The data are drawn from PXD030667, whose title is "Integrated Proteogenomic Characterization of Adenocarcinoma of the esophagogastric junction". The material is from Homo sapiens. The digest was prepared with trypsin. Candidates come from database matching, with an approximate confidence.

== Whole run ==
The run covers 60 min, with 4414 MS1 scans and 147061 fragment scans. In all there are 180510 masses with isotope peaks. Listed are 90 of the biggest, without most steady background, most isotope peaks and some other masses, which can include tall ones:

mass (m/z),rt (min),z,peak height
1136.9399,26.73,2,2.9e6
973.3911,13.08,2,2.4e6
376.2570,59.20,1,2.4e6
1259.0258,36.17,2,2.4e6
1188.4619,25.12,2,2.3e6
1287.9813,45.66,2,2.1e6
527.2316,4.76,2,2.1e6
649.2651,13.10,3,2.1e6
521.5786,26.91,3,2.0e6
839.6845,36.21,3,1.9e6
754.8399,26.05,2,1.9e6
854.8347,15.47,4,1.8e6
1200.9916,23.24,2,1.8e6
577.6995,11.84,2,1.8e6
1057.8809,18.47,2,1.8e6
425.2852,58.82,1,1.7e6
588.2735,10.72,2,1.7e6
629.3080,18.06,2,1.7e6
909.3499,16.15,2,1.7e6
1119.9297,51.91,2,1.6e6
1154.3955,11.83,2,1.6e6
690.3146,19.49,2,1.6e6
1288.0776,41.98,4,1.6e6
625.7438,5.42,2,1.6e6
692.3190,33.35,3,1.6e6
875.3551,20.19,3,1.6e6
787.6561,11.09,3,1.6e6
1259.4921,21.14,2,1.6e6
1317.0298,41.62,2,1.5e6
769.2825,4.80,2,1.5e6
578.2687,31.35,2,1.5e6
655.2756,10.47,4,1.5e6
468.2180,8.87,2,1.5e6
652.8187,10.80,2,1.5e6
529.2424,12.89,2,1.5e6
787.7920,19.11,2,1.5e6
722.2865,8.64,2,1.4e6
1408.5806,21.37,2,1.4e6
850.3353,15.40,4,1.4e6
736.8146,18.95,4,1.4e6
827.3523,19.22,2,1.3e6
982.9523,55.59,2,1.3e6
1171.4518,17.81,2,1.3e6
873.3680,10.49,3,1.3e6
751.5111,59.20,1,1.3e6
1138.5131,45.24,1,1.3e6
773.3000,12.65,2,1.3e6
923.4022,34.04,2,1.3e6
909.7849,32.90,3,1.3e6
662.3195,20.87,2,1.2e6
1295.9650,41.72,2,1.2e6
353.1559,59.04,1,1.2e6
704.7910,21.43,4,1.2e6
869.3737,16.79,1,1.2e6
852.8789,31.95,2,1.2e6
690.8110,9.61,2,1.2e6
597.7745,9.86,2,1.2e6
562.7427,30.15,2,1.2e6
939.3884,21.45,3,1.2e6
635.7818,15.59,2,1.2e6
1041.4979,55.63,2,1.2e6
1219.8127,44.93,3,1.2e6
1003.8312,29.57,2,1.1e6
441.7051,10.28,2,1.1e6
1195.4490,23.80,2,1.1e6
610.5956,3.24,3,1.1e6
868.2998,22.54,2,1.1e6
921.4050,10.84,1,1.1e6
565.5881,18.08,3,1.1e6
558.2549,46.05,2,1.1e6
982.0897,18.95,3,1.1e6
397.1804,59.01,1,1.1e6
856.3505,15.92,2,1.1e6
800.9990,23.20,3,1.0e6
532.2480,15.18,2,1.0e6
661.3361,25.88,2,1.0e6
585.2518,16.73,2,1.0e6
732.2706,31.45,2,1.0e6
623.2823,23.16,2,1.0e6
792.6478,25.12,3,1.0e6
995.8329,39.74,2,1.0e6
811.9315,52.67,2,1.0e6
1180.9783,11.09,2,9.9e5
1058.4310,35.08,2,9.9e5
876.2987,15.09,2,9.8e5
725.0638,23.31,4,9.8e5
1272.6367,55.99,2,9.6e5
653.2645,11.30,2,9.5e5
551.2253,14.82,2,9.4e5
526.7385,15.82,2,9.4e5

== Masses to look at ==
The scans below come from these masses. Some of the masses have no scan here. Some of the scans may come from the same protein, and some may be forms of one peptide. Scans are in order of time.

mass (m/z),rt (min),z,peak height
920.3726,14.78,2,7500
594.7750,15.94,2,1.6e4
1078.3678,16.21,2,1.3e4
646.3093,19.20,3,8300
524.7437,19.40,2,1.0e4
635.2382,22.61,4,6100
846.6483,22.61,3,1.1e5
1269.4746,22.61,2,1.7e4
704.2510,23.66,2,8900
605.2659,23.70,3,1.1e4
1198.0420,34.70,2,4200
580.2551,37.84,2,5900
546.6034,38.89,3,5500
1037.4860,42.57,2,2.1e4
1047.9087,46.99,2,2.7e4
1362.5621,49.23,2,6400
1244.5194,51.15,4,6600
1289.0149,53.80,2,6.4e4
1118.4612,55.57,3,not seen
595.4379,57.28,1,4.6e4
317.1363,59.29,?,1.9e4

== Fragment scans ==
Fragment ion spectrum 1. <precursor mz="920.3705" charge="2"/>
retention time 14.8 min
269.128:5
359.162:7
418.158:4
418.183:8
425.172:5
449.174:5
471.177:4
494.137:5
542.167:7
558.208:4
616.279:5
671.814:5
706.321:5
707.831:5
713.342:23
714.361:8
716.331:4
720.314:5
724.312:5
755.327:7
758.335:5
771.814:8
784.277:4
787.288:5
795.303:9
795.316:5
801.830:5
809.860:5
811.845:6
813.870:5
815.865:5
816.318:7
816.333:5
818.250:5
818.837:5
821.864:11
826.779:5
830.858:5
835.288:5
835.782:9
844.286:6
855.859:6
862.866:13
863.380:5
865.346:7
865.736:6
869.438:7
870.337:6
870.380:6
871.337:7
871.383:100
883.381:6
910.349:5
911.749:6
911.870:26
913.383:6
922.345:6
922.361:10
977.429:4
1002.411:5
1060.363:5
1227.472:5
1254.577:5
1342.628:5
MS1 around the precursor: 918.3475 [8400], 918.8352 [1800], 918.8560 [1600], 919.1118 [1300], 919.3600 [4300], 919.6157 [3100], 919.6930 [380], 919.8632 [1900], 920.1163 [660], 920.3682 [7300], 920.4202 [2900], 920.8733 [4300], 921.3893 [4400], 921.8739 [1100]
Assignment: DSQS(ph)ASGEERPPEADGK, probability 75%; or DS(ph)QSASGEERPPEADGK, probability 5%; or DSQSAS(ph)GEERPPEADGK, probability 5%
These differ only in where the modification sits.
From: Protein PRRC2A (PRRC2A, P48634)
Annotation for the first candidate: b5-H3PO4 at 471.18, b6-H3PO4 at 558.21, y13++ at 671.81, y14-H3PO4++ at 706.32, y7 at 713.34, y14++ at 755.33, y16-H3PO4++ at 813.87, y16++ at 862.87, y8 at 869.44, parent-H3PO4++ at 871.38, parent-NH3++ at 911.87, y12-NH3 at 1254.58, y13 at 1342.63

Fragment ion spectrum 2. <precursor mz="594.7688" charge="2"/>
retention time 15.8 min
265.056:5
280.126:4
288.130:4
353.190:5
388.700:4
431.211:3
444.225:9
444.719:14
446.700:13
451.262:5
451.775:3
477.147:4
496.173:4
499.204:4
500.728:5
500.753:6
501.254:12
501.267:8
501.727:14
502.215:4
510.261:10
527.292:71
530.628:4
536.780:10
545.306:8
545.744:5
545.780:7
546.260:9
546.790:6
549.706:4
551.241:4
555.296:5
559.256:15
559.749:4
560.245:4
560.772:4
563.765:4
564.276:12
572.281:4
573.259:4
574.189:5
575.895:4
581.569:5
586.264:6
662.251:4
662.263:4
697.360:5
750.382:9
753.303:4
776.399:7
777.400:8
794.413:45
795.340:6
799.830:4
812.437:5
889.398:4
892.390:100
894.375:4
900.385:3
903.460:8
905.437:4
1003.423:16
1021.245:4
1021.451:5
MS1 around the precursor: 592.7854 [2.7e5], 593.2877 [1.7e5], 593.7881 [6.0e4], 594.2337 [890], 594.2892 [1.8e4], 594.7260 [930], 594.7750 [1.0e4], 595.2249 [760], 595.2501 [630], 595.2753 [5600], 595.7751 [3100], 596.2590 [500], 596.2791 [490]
Assignment: APQPTS(ph)PPASR, probability 70%; or APQPT(ph)SPPASR, probability 20%
These differ only in where the modification sits.
From: Probable E3 ubiquitin-protein ligase DTX2 (DTX2, Q86UW9)
Annotation for the first candidate: internal-S(ph)P at 265.06, b3-NH3 at 280.13, y8++ at 446.70, y9-H2O++ at 501.73, y9-NH3++ at 502.22, y5-NH3 at 510.26, y5 at 527.29, parent-H3PO4++ at 545.78, y10++ at 559.26, b6-H3PO4 at 564.28, parent-NH3++ at 586.26, b6 at 662.25, y7-H3PO4 at 697.36, y8-H3PO4 at 794.41, y7 at 795.34, y8 at 892.39, y9-NH3 at 1003.42

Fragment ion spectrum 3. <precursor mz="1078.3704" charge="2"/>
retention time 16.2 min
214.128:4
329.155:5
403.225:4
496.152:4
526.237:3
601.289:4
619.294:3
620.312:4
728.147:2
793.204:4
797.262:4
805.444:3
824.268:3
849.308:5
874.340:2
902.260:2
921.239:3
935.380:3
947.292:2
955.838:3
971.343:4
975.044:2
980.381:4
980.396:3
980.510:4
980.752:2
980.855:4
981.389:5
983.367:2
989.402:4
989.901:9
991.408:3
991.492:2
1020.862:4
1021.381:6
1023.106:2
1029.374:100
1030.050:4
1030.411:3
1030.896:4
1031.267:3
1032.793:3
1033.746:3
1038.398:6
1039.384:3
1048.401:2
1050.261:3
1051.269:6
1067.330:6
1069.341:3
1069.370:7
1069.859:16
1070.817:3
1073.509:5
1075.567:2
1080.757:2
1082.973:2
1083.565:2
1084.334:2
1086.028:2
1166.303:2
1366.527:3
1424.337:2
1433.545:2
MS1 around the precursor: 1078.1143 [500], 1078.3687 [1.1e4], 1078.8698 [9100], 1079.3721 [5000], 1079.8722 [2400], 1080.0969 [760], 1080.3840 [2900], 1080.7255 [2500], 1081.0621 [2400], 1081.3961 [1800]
Assignment: RGDS(ph)ES(ph)EEDEQDSEEVR, probability 98%
From: Splicing factor C9orf78 (C9orf78, Q9NZ63)
Annotation: b2 at 214.13, b3 at 329.16, y3 at 403.23, b4 at 496.15, y5-H2O at 601.29, y5 at 619.29, b7 at 921.24, y8 at 991.41, parent-H3PO4++ at 1029.37, b8 at 1050.26, b9-H3PO4 at 1067.33, parent-H2O++ at 1069.37, parent-NH3++ at 1069.86, y12-H3PO4 at 1433.55

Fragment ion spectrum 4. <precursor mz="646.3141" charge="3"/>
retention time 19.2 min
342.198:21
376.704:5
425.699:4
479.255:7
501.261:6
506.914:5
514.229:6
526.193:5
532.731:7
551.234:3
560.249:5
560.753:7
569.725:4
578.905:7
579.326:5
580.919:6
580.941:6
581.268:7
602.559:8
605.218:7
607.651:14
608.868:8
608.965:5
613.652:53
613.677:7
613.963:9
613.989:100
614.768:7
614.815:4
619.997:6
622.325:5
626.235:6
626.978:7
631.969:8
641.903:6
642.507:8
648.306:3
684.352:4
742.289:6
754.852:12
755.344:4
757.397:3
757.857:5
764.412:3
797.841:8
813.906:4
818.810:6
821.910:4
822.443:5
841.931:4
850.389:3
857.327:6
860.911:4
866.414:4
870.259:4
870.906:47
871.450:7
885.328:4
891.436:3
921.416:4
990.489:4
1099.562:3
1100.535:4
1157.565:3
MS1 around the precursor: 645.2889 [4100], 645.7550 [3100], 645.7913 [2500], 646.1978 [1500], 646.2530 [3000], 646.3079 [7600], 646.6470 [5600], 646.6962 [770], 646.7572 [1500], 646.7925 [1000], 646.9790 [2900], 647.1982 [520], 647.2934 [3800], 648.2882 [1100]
Assignment: PVPERPAAGPDS(ph)PRPGTR, probability 90%
From: Isoform D of Interferon regulatory factor 7 (IRF7, Q92985-4)
Annotation: y6++ at 342.20, y7-H3PO4++ at 376.70, y7++ at 425.70, y10-H2O++ at 551.23, y10++ at 560.25, y10++ 13C at 560.75, b5 at 579.33, y16+++ at 580.94, parent-H3PO4+++ at 613.65, y17+++ at 613.96, parent-H3PO4+++ 13C at 613.99, internal-PERPAA at 622.33, y14++ at 757.86, y16-H3PO4++ at 821.91, y7 at 850.39, y16++ at 870.91, y17-H3PO4++ at 871.45

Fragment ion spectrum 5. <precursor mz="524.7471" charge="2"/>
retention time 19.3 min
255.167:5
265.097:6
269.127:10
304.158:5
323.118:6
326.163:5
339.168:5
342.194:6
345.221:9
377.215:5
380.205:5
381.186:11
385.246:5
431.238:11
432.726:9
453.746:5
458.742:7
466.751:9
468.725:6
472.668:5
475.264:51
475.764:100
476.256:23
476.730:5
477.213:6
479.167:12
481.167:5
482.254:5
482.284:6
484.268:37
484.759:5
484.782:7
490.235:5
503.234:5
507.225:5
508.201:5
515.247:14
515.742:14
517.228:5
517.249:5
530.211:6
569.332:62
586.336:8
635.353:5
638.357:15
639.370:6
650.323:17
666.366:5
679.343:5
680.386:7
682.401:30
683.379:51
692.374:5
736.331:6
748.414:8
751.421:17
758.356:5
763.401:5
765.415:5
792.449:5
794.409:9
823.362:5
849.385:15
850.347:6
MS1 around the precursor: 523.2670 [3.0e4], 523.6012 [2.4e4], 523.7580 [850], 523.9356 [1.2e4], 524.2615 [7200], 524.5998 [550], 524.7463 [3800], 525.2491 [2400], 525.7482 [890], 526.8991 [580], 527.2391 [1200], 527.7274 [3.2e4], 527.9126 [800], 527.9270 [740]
Assignment: AQS(ph)LSHGLR, probability 95%
From: Protein-tyrosine kinase 6 (PTK6, Q13882)
Annotation: b3-H3PO4 at 269.13, y3 at 345.22, parent-H3PO4++ at 475.76, y4 at 482.28, parent-H2O++ at 515.74, y6 at 682.40, y7-H3PO4 at 751.42, y7 at 849.39

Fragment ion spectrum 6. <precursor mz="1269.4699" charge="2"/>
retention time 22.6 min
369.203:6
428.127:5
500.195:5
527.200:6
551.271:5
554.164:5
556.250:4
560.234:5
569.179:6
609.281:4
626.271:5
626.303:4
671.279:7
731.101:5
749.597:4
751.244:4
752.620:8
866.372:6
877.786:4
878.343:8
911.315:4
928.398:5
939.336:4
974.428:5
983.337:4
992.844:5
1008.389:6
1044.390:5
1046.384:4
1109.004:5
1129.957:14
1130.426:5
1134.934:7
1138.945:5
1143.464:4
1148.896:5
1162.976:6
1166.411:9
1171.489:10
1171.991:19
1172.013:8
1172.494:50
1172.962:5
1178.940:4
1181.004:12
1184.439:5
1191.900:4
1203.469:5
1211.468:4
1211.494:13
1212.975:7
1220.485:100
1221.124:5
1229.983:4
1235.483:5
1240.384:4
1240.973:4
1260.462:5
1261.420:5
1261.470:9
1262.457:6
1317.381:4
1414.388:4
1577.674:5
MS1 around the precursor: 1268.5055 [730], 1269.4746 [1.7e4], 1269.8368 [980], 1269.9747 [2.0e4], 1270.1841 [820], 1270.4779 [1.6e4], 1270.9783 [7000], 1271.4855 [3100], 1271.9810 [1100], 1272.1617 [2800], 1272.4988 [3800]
Assignment: LKFS(ph)DEEDGRDS(ph)DEEGAEGHR, probability 90%
From: Protein PRRC2A (PRRC2A, P48634)
Annotation: y3 at 369.20, y5-H2O at 551.27, internal-RDS(ph)D at 554.16, b4 at 556.25, y6-NH3 at 609.28, y6 at 626.30, b5 at 671.28, y8-H2O at 866.37, y17-NH3++ at 983.34, b8 at 1044.39, y19++ at 1148.90, y10 at 1166.41, parent-H3PO4++ at 1220.49, parent-H2O++ at 1260.46

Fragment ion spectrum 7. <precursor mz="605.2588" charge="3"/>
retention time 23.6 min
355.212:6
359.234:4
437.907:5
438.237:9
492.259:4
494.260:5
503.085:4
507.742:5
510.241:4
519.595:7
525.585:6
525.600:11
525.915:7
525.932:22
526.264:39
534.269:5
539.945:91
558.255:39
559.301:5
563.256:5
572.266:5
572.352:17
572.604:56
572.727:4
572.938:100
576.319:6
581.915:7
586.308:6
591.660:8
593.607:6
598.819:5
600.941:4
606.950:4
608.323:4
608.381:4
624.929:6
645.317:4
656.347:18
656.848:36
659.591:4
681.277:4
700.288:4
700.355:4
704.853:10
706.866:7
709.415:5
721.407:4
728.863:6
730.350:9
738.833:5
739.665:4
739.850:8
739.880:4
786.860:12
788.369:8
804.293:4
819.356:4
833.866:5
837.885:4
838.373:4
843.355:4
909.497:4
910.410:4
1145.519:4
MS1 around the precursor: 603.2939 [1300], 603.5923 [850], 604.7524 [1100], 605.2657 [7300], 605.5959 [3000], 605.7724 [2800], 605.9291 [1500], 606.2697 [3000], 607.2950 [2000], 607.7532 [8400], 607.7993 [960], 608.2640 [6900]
Assignment: AS(ph)PS(ph)PPAHAEHGGVLAR, probability 99%
From: Serine/threonine-protein kinase ULK1 (ULK1, O75385)
Annotation: y7++ at 355.21, y3 at 359.23, b4 at 503.09, y11++ at 559.30, y6 at 572.35, parent-H3PO4+++ at 572.60, b11-H3PO4++ at 572.73, parent-H3PO4+++ 13C at 572.94, y12-H2O++ at 598.82, y13++ at 656.35, y7 at 709.42, y14++ at 739.85, y15++ at 788.37, y9 at 909.50

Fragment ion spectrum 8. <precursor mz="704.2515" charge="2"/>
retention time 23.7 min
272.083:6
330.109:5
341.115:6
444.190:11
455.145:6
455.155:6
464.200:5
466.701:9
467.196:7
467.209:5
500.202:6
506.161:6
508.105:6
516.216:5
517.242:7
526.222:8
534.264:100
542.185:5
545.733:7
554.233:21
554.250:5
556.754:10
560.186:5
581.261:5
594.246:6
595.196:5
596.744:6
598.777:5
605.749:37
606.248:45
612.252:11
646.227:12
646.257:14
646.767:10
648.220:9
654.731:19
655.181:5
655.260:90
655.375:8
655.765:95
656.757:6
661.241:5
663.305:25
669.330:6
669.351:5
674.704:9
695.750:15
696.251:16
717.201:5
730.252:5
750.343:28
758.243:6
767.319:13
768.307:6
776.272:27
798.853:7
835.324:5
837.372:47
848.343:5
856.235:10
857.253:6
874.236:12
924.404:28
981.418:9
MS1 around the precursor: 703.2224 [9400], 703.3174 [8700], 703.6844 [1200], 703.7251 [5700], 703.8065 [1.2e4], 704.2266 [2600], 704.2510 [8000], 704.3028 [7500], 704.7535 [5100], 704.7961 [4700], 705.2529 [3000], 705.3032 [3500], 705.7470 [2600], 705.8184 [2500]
Assignment: SDS(ph)GGSSSEPFDR, probability 85%; or S(ph)DSGGSSSEPFDR, probability 15%
These differ only in where the modification sits.
From: Protein PRRC2A (PRRC2A, P48634)
Annotation for the first candidate: b3-H3PO4 at 272.08, y4-NH3 at 517.24, y4 at 534.26, y11-H3PO4++ at 554.23, b7-H3PO4 at 560.19, parent-H3PO4++ at 655.26, parent-H3PO4++ 13C at 655.77, y5 at 663.31, parent-NH3++ at 695.75, parent-NH3++ 13C at 696.25, y6 at 750.34, b9-H3PO4 at 776.27, y7 at 837.37, b9-H2O at 856.24, b9 at 874.24, y8 at 924.40, y9 at 981.42

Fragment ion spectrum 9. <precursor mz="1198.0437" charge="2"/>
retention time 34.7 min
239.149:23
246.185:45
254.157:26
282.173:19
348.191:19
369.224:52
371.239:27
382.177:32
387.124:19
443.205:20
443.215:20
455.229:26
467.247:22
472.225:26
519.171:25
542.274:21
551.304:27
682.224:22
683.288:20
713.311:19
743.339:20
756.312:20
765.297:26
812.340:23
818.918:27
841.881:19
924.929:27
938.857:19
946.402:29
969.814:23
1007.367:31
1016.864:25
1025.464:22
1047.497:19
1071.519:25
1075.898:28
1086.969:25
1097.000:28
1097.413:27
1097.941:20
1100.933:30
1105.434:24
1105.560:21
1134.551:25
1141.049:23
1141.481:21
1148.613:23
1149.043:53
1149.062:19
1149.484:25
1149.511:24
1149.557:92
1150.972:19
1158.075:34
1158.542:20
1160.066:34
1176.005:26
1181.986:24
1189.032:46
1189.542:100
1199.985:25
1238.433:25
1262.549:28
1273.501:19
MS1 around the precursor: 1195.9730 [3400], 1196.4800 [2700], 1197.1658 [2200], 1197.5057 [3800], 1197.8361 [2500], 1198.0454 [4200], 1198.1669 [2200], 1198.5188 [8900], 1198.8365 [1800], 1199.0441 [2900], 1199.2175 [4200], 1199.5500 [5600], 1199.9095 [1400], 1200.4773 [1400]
Assignment: RPGGSS(ph)PLNAVPC(cam)EGPPGSEPPR, probability 45%; or RPGGS(ph)SPLNAVPC(cam)EGPPGSEPPR, probability 15%; or anything else, probability 40%
These differ only in where the modification sits.
From: Protein PRRC2A (PRRC2A, P48634), if the peptide is right
Annotation for the first candidate: b2 at 254.16, y3 at 369.22, b5 at 455.23, b9 at 946.40, parent-H3PO4++ at 1149.06, parent-H2O++ at 1189.03, parent-NH3++ at 1189.54, y12-NH3 at 1262.55

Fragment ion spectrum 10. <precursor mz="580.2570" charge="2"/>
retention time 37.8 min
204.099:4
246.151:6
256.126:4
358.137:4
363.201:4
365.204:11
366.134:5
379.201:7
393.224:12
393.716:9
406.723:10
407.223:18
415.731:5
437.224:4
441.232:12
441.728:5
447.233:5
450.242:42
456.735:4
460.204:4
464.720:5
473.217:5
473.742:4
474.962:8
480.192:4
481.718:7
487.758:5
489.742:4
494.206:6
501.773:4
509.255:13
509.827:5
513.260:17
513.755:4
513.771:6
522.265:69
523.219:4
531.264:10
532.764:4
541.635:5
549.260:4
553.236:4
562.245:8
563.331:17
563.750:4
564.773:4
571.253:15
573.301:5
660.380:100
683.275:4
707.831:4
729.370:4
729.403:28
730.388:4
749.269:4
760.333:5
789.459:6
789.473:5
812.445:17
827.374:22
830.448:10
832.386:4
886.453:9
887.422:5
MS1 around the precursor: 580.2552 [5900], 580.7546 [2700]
Assignment: SGSTS(ph)PLGFAR, probability 99%
From: Serine/threonine-protein kinase ULK1 (ULK1, O75385)
Annotation: a3 at 204.10, y2 at 246.15, y7-H3PO4++ at 365.20, y3 at 393.22, y8-H3PO4++ at 415.73, y4 at 450.24, y8++ at 464.72, y10-H3PO4++ at 487.76, parent-H3PO4++ at 531.26, y5 at 563.33, parent-H2O++ at 571.25, y6 at 660.38, y7-H3PO4 at 729.40, y7 at 827.37, y8-H3PO4 at 830.45, b10-H3PO4 at 887.42

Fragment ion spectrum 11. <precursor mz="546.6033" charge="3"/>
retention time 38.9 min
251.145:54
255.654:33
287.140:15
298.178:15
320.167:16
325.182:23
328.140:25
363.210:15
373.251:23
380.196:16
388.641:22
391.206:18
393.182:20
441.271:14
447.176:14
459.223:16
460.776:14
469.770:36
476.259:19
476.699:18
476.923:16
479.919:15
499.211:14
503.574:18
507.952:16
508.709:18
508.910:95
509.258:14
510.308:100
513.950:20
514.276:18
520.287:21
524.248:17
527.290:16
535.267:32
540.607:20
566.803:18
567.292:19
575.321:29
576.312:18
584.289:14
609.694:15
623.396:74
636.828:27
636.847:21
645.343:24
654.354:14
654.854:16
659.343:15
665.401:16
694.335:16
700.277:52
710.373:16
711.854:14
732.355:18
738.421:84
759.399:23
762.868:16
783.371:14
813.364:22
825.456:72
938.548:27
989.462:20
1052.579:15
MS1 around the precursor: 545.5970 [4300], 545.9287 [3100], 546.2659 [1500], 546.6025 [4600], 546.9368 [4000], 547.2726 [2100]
Assignment: LHS(ph)APNLSDLHVVR, probability 99%
From: Serine/threonine-protein kinase ULK1 (ULK1, O75385)
Annotation: b2 at 251.15, y4++ at 255.65, b3-H3PO4 at 320.17, y3 at 373.25, b4-H3PO4 at 391.21, b9-H3PO4++ at 459.22, y8-H2O++ at 460.78, y8++ at 469.77, b9-H2O++ at 499.21, y13+++ at 508.91, y4 at 510.31, parent-H3PO4+++ at 513.95, parent-H2O+++ at 540.61, y10-NH3++ at 566.80, y10++ at 575.32, b11-H3PO4++ at 584.29, y5 at 623.40, y12-H3PO4++ at 645.34, y12++ at 694.34, b6 at 700.28, b13++ at 732.36, y6 at 738.42, y13++ at 762.87, b7 at 813.36, y7 at 825.46, y8 at 938.55, y9 at 1052.58

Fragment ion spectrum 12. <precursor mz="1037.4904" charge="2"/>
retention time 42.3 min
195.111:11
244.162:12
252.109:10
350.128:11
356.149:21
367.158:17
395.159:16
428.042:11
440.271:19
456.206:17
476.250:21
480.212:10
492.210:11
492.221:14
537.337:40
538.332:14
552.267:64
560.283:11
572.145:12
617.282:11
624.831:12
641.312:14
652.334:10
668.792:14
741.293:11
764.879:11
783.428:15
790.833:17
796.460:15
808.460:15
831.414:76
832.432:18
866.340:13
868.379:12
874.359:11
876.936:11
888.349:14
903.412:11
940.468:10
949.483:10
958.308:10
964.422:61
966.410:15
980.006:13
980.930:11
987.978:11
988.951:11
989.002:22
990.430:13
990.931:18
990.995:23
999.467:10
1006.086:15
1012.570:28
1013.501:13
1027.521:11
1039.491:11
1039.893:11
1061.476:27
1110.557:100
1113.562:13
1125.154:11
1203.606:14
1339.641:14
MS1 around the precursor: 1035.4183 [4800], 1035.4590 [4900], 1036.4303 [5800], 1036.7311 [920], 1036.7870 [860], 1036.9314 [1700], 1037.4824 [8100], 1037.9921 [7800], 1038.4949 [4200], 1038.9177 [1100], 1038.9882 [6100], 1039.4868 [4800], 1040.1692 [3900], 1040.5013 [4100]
Assignment: EGPEPPEEVPPPTT(ph)PPVPK, probability 65%; or EGPEPPEEVPPPT(ph)TPPVPK, probability 20%
These differ only in where the modification sits.
From: Protein PRRC2A (PRRC2A, P48634)
Annotation for the first candidate: y2 at 244.16, b4-H2O at 395.16, b5-H2O at 492.21, y5 at 537.34, internal-PPEEV at 552.27, y15++ at 831.41, b9 at 964.42, y10-H3PO4 at 1012.57, y9 at 1013.50, b10 at 1061.48, y10 at 1110.56

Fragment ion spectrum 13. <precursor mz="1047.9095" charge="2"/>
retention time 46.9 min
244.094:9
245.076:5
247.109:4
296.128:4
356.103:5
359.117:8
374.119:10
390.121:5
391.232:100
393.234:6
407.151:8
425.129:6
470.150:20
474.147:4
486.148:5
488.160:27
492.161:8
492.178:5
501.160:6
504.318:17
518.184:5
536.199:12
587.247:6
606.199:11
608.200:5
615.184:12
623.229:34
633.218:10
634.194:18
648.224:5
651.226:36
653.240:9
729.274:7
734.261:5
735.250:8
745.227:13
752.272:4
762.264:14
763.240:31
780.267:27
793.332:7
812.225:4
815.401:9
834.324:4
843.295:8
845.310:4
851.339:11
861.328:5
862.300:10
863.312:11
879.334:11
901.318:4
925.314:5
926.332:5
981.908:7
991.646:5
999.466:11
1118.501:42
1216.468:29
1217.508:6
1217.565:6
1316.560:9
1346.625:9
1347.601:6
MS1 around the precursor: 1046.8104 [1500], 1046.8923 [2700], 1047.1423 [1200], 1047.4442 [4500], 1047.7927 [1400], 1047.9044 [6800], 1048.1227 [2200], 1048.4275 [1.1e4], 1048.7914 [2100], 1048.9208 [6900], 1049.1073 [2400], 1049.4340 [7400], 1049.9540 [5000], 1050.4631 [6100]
Assignment: EDENYEVGS(ph)DDEEIPFK, probability 99%
From: E3 ubiquitin-protein ligase RNF113A (RNF113A, O15541)
Annotation: internal-EN at 244.09, b2 at 245.08, b3-H2O at 356.10, internal-DEN at 359.12, b3 at 374.12, y3 at 391.23, b4-H2O at 470.15, b4 at 488.16, y4 at 504.32, internal-ENYE at 536.20, a5 at 623.23, b5-H2O at 633.22, b5-NH3 at 634.19, b5 at 651.23, a6 at 752.27, b6-H2O at 762.26, b6-NH3 at 763.24, b6 at 780.27, a7 at 851.34, b7-H2O at 861.33, b7-NH3 at 862.30, b7 at 879.33, y10-H3PO4 at 1118.50, y10 at 1216.47, y11-H3PO4 at 1217.57, y12-H3PO4 at 1346.63

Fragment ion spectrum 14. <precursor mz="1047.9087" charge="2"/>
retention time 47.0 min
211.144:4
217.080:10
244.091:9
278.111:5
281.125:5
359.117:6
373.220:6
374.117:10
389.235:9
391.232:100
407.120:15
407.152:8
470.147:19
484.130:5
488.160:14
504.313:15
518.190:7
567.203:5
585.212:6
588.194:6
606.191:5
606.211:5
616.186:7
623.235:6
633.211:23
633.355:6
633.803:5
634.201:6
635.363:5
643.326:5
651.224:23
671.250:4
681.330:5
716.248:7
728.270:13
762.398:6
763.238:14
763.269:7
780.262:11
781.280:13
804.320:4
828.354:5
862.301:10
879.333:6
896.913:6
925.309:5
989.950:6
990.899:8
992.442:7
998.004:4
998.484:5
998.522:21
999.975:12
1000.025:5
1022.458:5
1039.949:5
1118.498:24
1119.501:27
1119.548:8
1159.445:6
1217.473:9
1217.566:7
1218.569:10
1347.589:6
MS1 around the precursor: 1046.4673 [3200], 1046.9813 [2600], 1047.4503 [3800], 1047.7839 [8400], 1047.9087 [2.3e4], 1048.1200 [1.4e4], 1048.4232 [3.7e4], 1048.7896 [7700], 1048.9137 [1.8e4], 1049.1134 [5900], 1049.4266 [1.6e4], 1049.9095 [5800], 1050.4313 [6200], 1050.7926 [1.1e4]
The same precursor as scan 13 and at about the same time. Shared peaks include scan 13's b3, b4, b5, b6, b7, y3 and y4.
Assignment: EDENYEVGS(ph)DDEEIPFK, probability 99%
From: E3 ubiquitin-protein ligase RNF113A (RNF113A, O15541)
Annotation: internal-IP at 211.14, a2 at 217.08, internal-EN at 244.09, internal-NY at 278.11, internal-DEN at 359.12, y3-H2O at 373.22, b3 at 374.12, y3 at 391.23, internal-ENY at 407.15, b4-H2O at 470.15, b4 at 488.16, y4 at 504.31, b5-H2O at 633.21, y5 at 633.36, b5-NH3 at 634.20, b5 at 651.22, y6 at 762.40, b6-NH3 at 763.24, b6 at 780.26, y13++ at 804.32, b7-NH3 at 862.30, b7 at 879.33, y8 at 992.44, y10-H3PO4 at 1118.50, y10-H3PO4 13C at 1119.50, y9 at 1159.45, y11-H3PO4 at 1217.57, y11-H3PO4 13C at 1218.57

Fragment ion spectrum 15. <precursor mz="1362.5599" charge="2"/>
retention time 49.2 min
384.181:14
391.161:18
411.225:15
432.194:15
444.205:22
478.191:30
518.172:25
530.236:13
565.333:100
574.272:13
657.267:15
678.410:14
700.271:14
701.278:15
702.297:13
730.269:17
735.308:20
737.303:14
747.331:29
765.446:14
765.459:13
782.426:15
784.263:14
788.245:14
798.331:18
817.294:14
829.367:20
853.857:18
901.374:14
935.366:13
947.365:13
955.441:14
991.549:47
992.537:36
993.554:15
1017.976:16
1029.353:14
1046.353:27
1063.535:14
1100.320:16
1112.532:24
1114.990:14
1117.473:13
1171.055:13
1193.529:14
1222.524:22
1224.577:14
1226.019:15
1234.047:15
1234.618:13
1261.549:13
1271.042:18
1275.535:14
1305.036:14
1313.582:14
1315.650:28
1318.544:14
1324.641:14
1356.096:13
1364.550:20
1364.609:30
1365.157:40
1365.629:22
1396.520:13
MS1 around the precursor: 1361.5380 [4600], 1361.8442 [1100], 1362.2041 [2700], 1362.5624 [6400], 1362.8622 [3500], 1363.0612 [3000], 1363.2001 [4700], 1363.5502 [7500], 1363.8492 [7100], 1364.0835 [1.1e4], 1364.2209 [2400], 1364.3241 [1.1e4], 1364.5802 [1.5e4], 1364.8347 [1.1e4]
Assignment: AAYGDLS(ph)SEEEEENEPESLGVVYK, probability 45%; or AAYGDLSS(ph)EEEEENEPESLGVVYK, probability 45%
These differ only in where the modification sits.
From: E3 ubiquitin-protein ligase RNF113A (RNF113A, O15541)
Annotation for the first candidate: b5 at 478.19, y5 at 565.33, y6 at 678.41, b8-H3PO4 at 747.33, y7 at 765.45, y9 at 991.55, y19-H2O++ at 1114.99, y11 at 1234.62, parent-H3PO4++ at 1313.58, y23-NH3++ at 1318.54

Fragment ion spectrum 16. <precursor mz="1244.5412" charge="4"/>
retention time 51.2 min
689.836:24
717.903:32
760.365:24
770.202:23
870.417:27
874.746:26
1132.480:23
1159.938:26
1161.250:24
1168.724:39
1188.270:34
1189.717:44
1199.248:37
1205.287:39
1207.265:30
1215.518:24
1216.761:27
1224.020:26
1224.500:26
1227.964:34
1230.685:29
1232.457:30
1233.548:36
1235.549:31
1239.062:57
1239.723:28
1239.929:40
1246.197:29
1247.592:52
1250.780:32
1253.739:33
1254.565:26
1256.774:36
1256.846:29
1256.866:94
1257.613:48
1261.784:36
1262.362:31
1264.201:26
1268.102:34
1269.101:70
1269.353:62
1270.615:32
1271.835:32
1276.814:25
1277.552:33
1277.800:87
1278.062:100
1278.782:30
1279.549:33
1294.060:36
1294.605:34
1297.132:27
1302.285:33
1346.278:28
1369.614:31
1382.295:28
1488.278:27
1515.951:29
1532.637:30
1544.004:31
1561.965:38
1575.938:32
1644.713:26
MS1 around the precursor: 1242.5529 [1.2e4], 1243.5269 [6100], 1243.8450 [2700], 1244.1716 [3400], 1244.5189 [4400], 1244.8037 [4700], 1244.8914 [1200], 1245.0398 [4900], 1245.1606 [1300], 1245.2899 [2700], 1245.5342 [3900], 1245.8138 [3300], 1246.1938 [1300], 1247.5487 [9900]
Assignment: no confident match

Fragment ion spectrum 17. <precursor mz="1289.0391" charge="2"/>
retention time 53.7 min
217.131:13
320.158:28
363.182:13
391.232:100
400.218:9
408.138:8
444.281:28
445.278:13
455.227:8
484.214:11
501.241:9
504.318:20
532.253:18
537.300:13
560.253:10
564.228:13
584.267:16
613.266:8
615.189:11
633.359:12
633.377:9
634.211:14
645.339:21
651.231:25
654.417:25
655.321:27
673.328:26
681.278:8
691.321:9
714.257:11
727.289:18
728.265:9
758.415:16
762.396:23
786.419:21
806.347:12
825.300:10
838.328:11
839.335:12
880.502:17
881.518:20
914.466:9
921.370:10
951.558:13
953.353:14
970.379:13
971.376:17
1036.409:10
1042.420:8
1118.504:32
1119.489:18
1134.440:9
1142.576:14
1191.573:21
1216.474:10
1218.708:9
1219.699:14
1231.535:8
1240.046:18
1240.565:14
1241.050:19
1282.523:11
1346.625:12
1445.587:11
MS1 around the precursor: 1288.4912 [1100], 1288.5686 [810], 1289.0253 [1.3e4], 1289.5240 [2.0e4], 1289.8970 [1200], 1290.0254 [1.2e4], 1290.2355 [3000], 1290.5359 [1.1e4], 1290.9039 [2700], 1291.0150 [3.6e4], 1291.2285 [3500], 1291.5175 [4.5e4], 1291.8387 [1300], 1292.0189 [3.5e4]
Against scan 13, the neutral mass is about 482.26 Da heavier. Shared peaks include scan 13's y3, y4 and y10.
Assignment: YGVYEDENYEVGS(ph)DDEEIPFK, probability 90%
From: E3 ubiquitin-protein ligase RNF113A (RNF113A, O15541)
Annotation: b3 at 320.16, y3 at 391.23, internal-YED at 408.14, y4 at 504.32, y5 at 633.36, b6 at 727.29, y6 at 762.40, b7-H2O at 838.33, b8-NH3 at 953.35, b8 at 970.38, y10-H3PO4 at 1118.50, y10 at 1216.47, y12-H3PO4 at 1346.63

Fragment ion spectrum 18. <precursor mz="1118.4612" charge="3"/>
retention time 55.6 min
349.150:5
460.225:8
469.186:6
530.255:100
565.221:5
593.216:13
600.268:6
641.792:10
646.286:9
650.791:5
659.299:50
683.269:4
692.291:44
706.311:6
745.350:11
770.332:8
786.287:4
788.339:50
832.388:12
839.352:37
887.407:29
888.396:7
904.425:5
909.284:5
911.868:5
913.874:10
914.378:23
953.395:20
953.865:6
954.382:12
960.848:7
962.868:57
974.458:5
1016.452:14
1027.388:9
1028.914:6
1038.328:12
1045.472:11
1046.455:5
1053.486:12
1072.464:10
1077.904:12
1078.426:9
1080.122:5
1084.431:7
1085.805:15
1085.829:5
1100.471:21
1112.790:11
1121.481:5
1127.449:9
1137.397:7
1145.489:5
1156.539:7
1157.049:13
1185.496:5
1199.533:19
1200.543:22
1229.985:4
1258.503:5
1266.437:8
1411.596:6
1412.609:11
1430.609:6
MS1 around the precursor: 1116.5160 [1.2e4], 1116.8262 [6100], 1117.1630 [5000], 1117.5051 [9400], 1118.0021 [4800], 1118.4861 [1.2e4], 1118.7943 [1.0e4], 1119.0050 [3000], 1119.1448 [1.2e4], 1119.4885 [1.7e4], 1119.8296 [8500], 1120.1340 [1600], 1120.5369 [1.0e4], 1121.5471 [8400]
Assignment: KVPVQEIDDDFFPS(ph)S(ph)GEEAEAASVGEGGGGGR, probability 60%; or anything else, probability 40%
From: DNA excision repair protein ERCC-6 (ERCC6, Q03468), if the peptide is right
Annotation: y6 at 460.23, y8 at 646.29, y9 at 745.35, y10 at 832.39, y20-H3PO4++ at 911.87, y20++ at 960.85, y12 at 974.46, parent-H3PO4+++ at 1085.81, parent-NH3+++ at 1112.79, y14-H2O at 1156.54

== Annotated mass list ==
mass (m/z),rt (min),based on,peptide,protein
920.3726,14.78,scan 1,DSQS(ph)ASGEERPPEADGK (site uncertain),PRRC2A
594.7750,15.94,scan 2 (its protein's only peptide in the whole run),APQPTS(ph)PPASR (site uncertain),DTX2 (rests on one peptide)
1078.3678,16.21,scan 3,RGDS(ph)ES(ph)EEDEQDSEEVR,C9orf78
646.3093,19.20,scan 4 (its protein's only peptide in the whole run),PVPERPAAGPDS(ph)PRPGTR,IRF7 (rests on one peptide)
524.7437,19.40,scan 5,AQS(ph)LSHGLR,PTK6
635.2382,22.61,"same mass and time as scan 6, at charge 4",LKFS(ph)DEEDGRDS(ph)DEEGAEGHR,PRRC2A
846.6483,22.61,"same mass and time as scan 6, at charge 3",LKFS(ph)DEEDGRDS(ph)DEEGAEGHR,PRRC2A
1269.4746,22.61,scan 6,LKFS(ph)DEEDGRDS(ph)DEEGAEGHR,PRRC2A
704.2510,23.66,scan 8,SDS(ph)GGSSSEPFDR (site uncertain),PRRC2A
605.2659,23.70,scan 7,AS(ph)PS(ph)PPAHAEHGGVLAR,ULK1
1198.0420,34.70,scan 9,RPGGSS(ph)PLNAVPC(cam)EGPPGSEPPR (only a guess),"PRRC2A, if the peptide is right"
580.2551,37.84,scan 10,SGSTS(ph)PLGFAR,ULK1
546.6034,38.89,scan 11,LHS(ph)APNLSDLHVVR,ULK1
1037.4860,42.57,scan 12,EGPEPPEEVPPPTT(ph)PPVPK (site uncertain),PRRC2A
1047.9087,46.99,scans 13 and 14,EDENYEVGS(ph)DDEEIPFK,RNF113A
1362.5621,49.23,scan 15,AAYGDLS(ph)SEEEEENEPESLGVVYK (site uncertain),RNF113A
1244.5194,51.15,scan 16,unknown,-
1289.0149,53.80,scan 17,YGVYEDENYEVGS(ph)DDEEIPFK,RNF113A
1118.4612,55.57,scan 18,KVPVQEIDDDFFPS(ph)S(ph)GEEAEAASVGEGGGGGR (uncertain),"ERCC6, if the peptide is right"
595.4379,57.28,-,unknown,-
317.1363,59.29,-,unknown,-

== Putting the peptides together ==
- Scans 1, 6, 8 and 12: 4 peptides of Protein PRRC2A (PRRC2A, P48634). These scans cover residues 339-376, 597-615 and 759-771 of its 2157 residues. Scan 9 may belong here too.
- Scans 7, 10 and 11: 3 peptides of Serine/threonine-protein kinase ULK1 (ULK1, O75385). These scans cover residues 465-492 and 554-567 of its 1050 residues.
- Scans 13, 14, 15 and 17: 3 peptides of E3 ubiquitin-protein ligase RNF113A (RNF113A, O15541). These scans cover residues 78-101 and 241-261 of its 343 residues.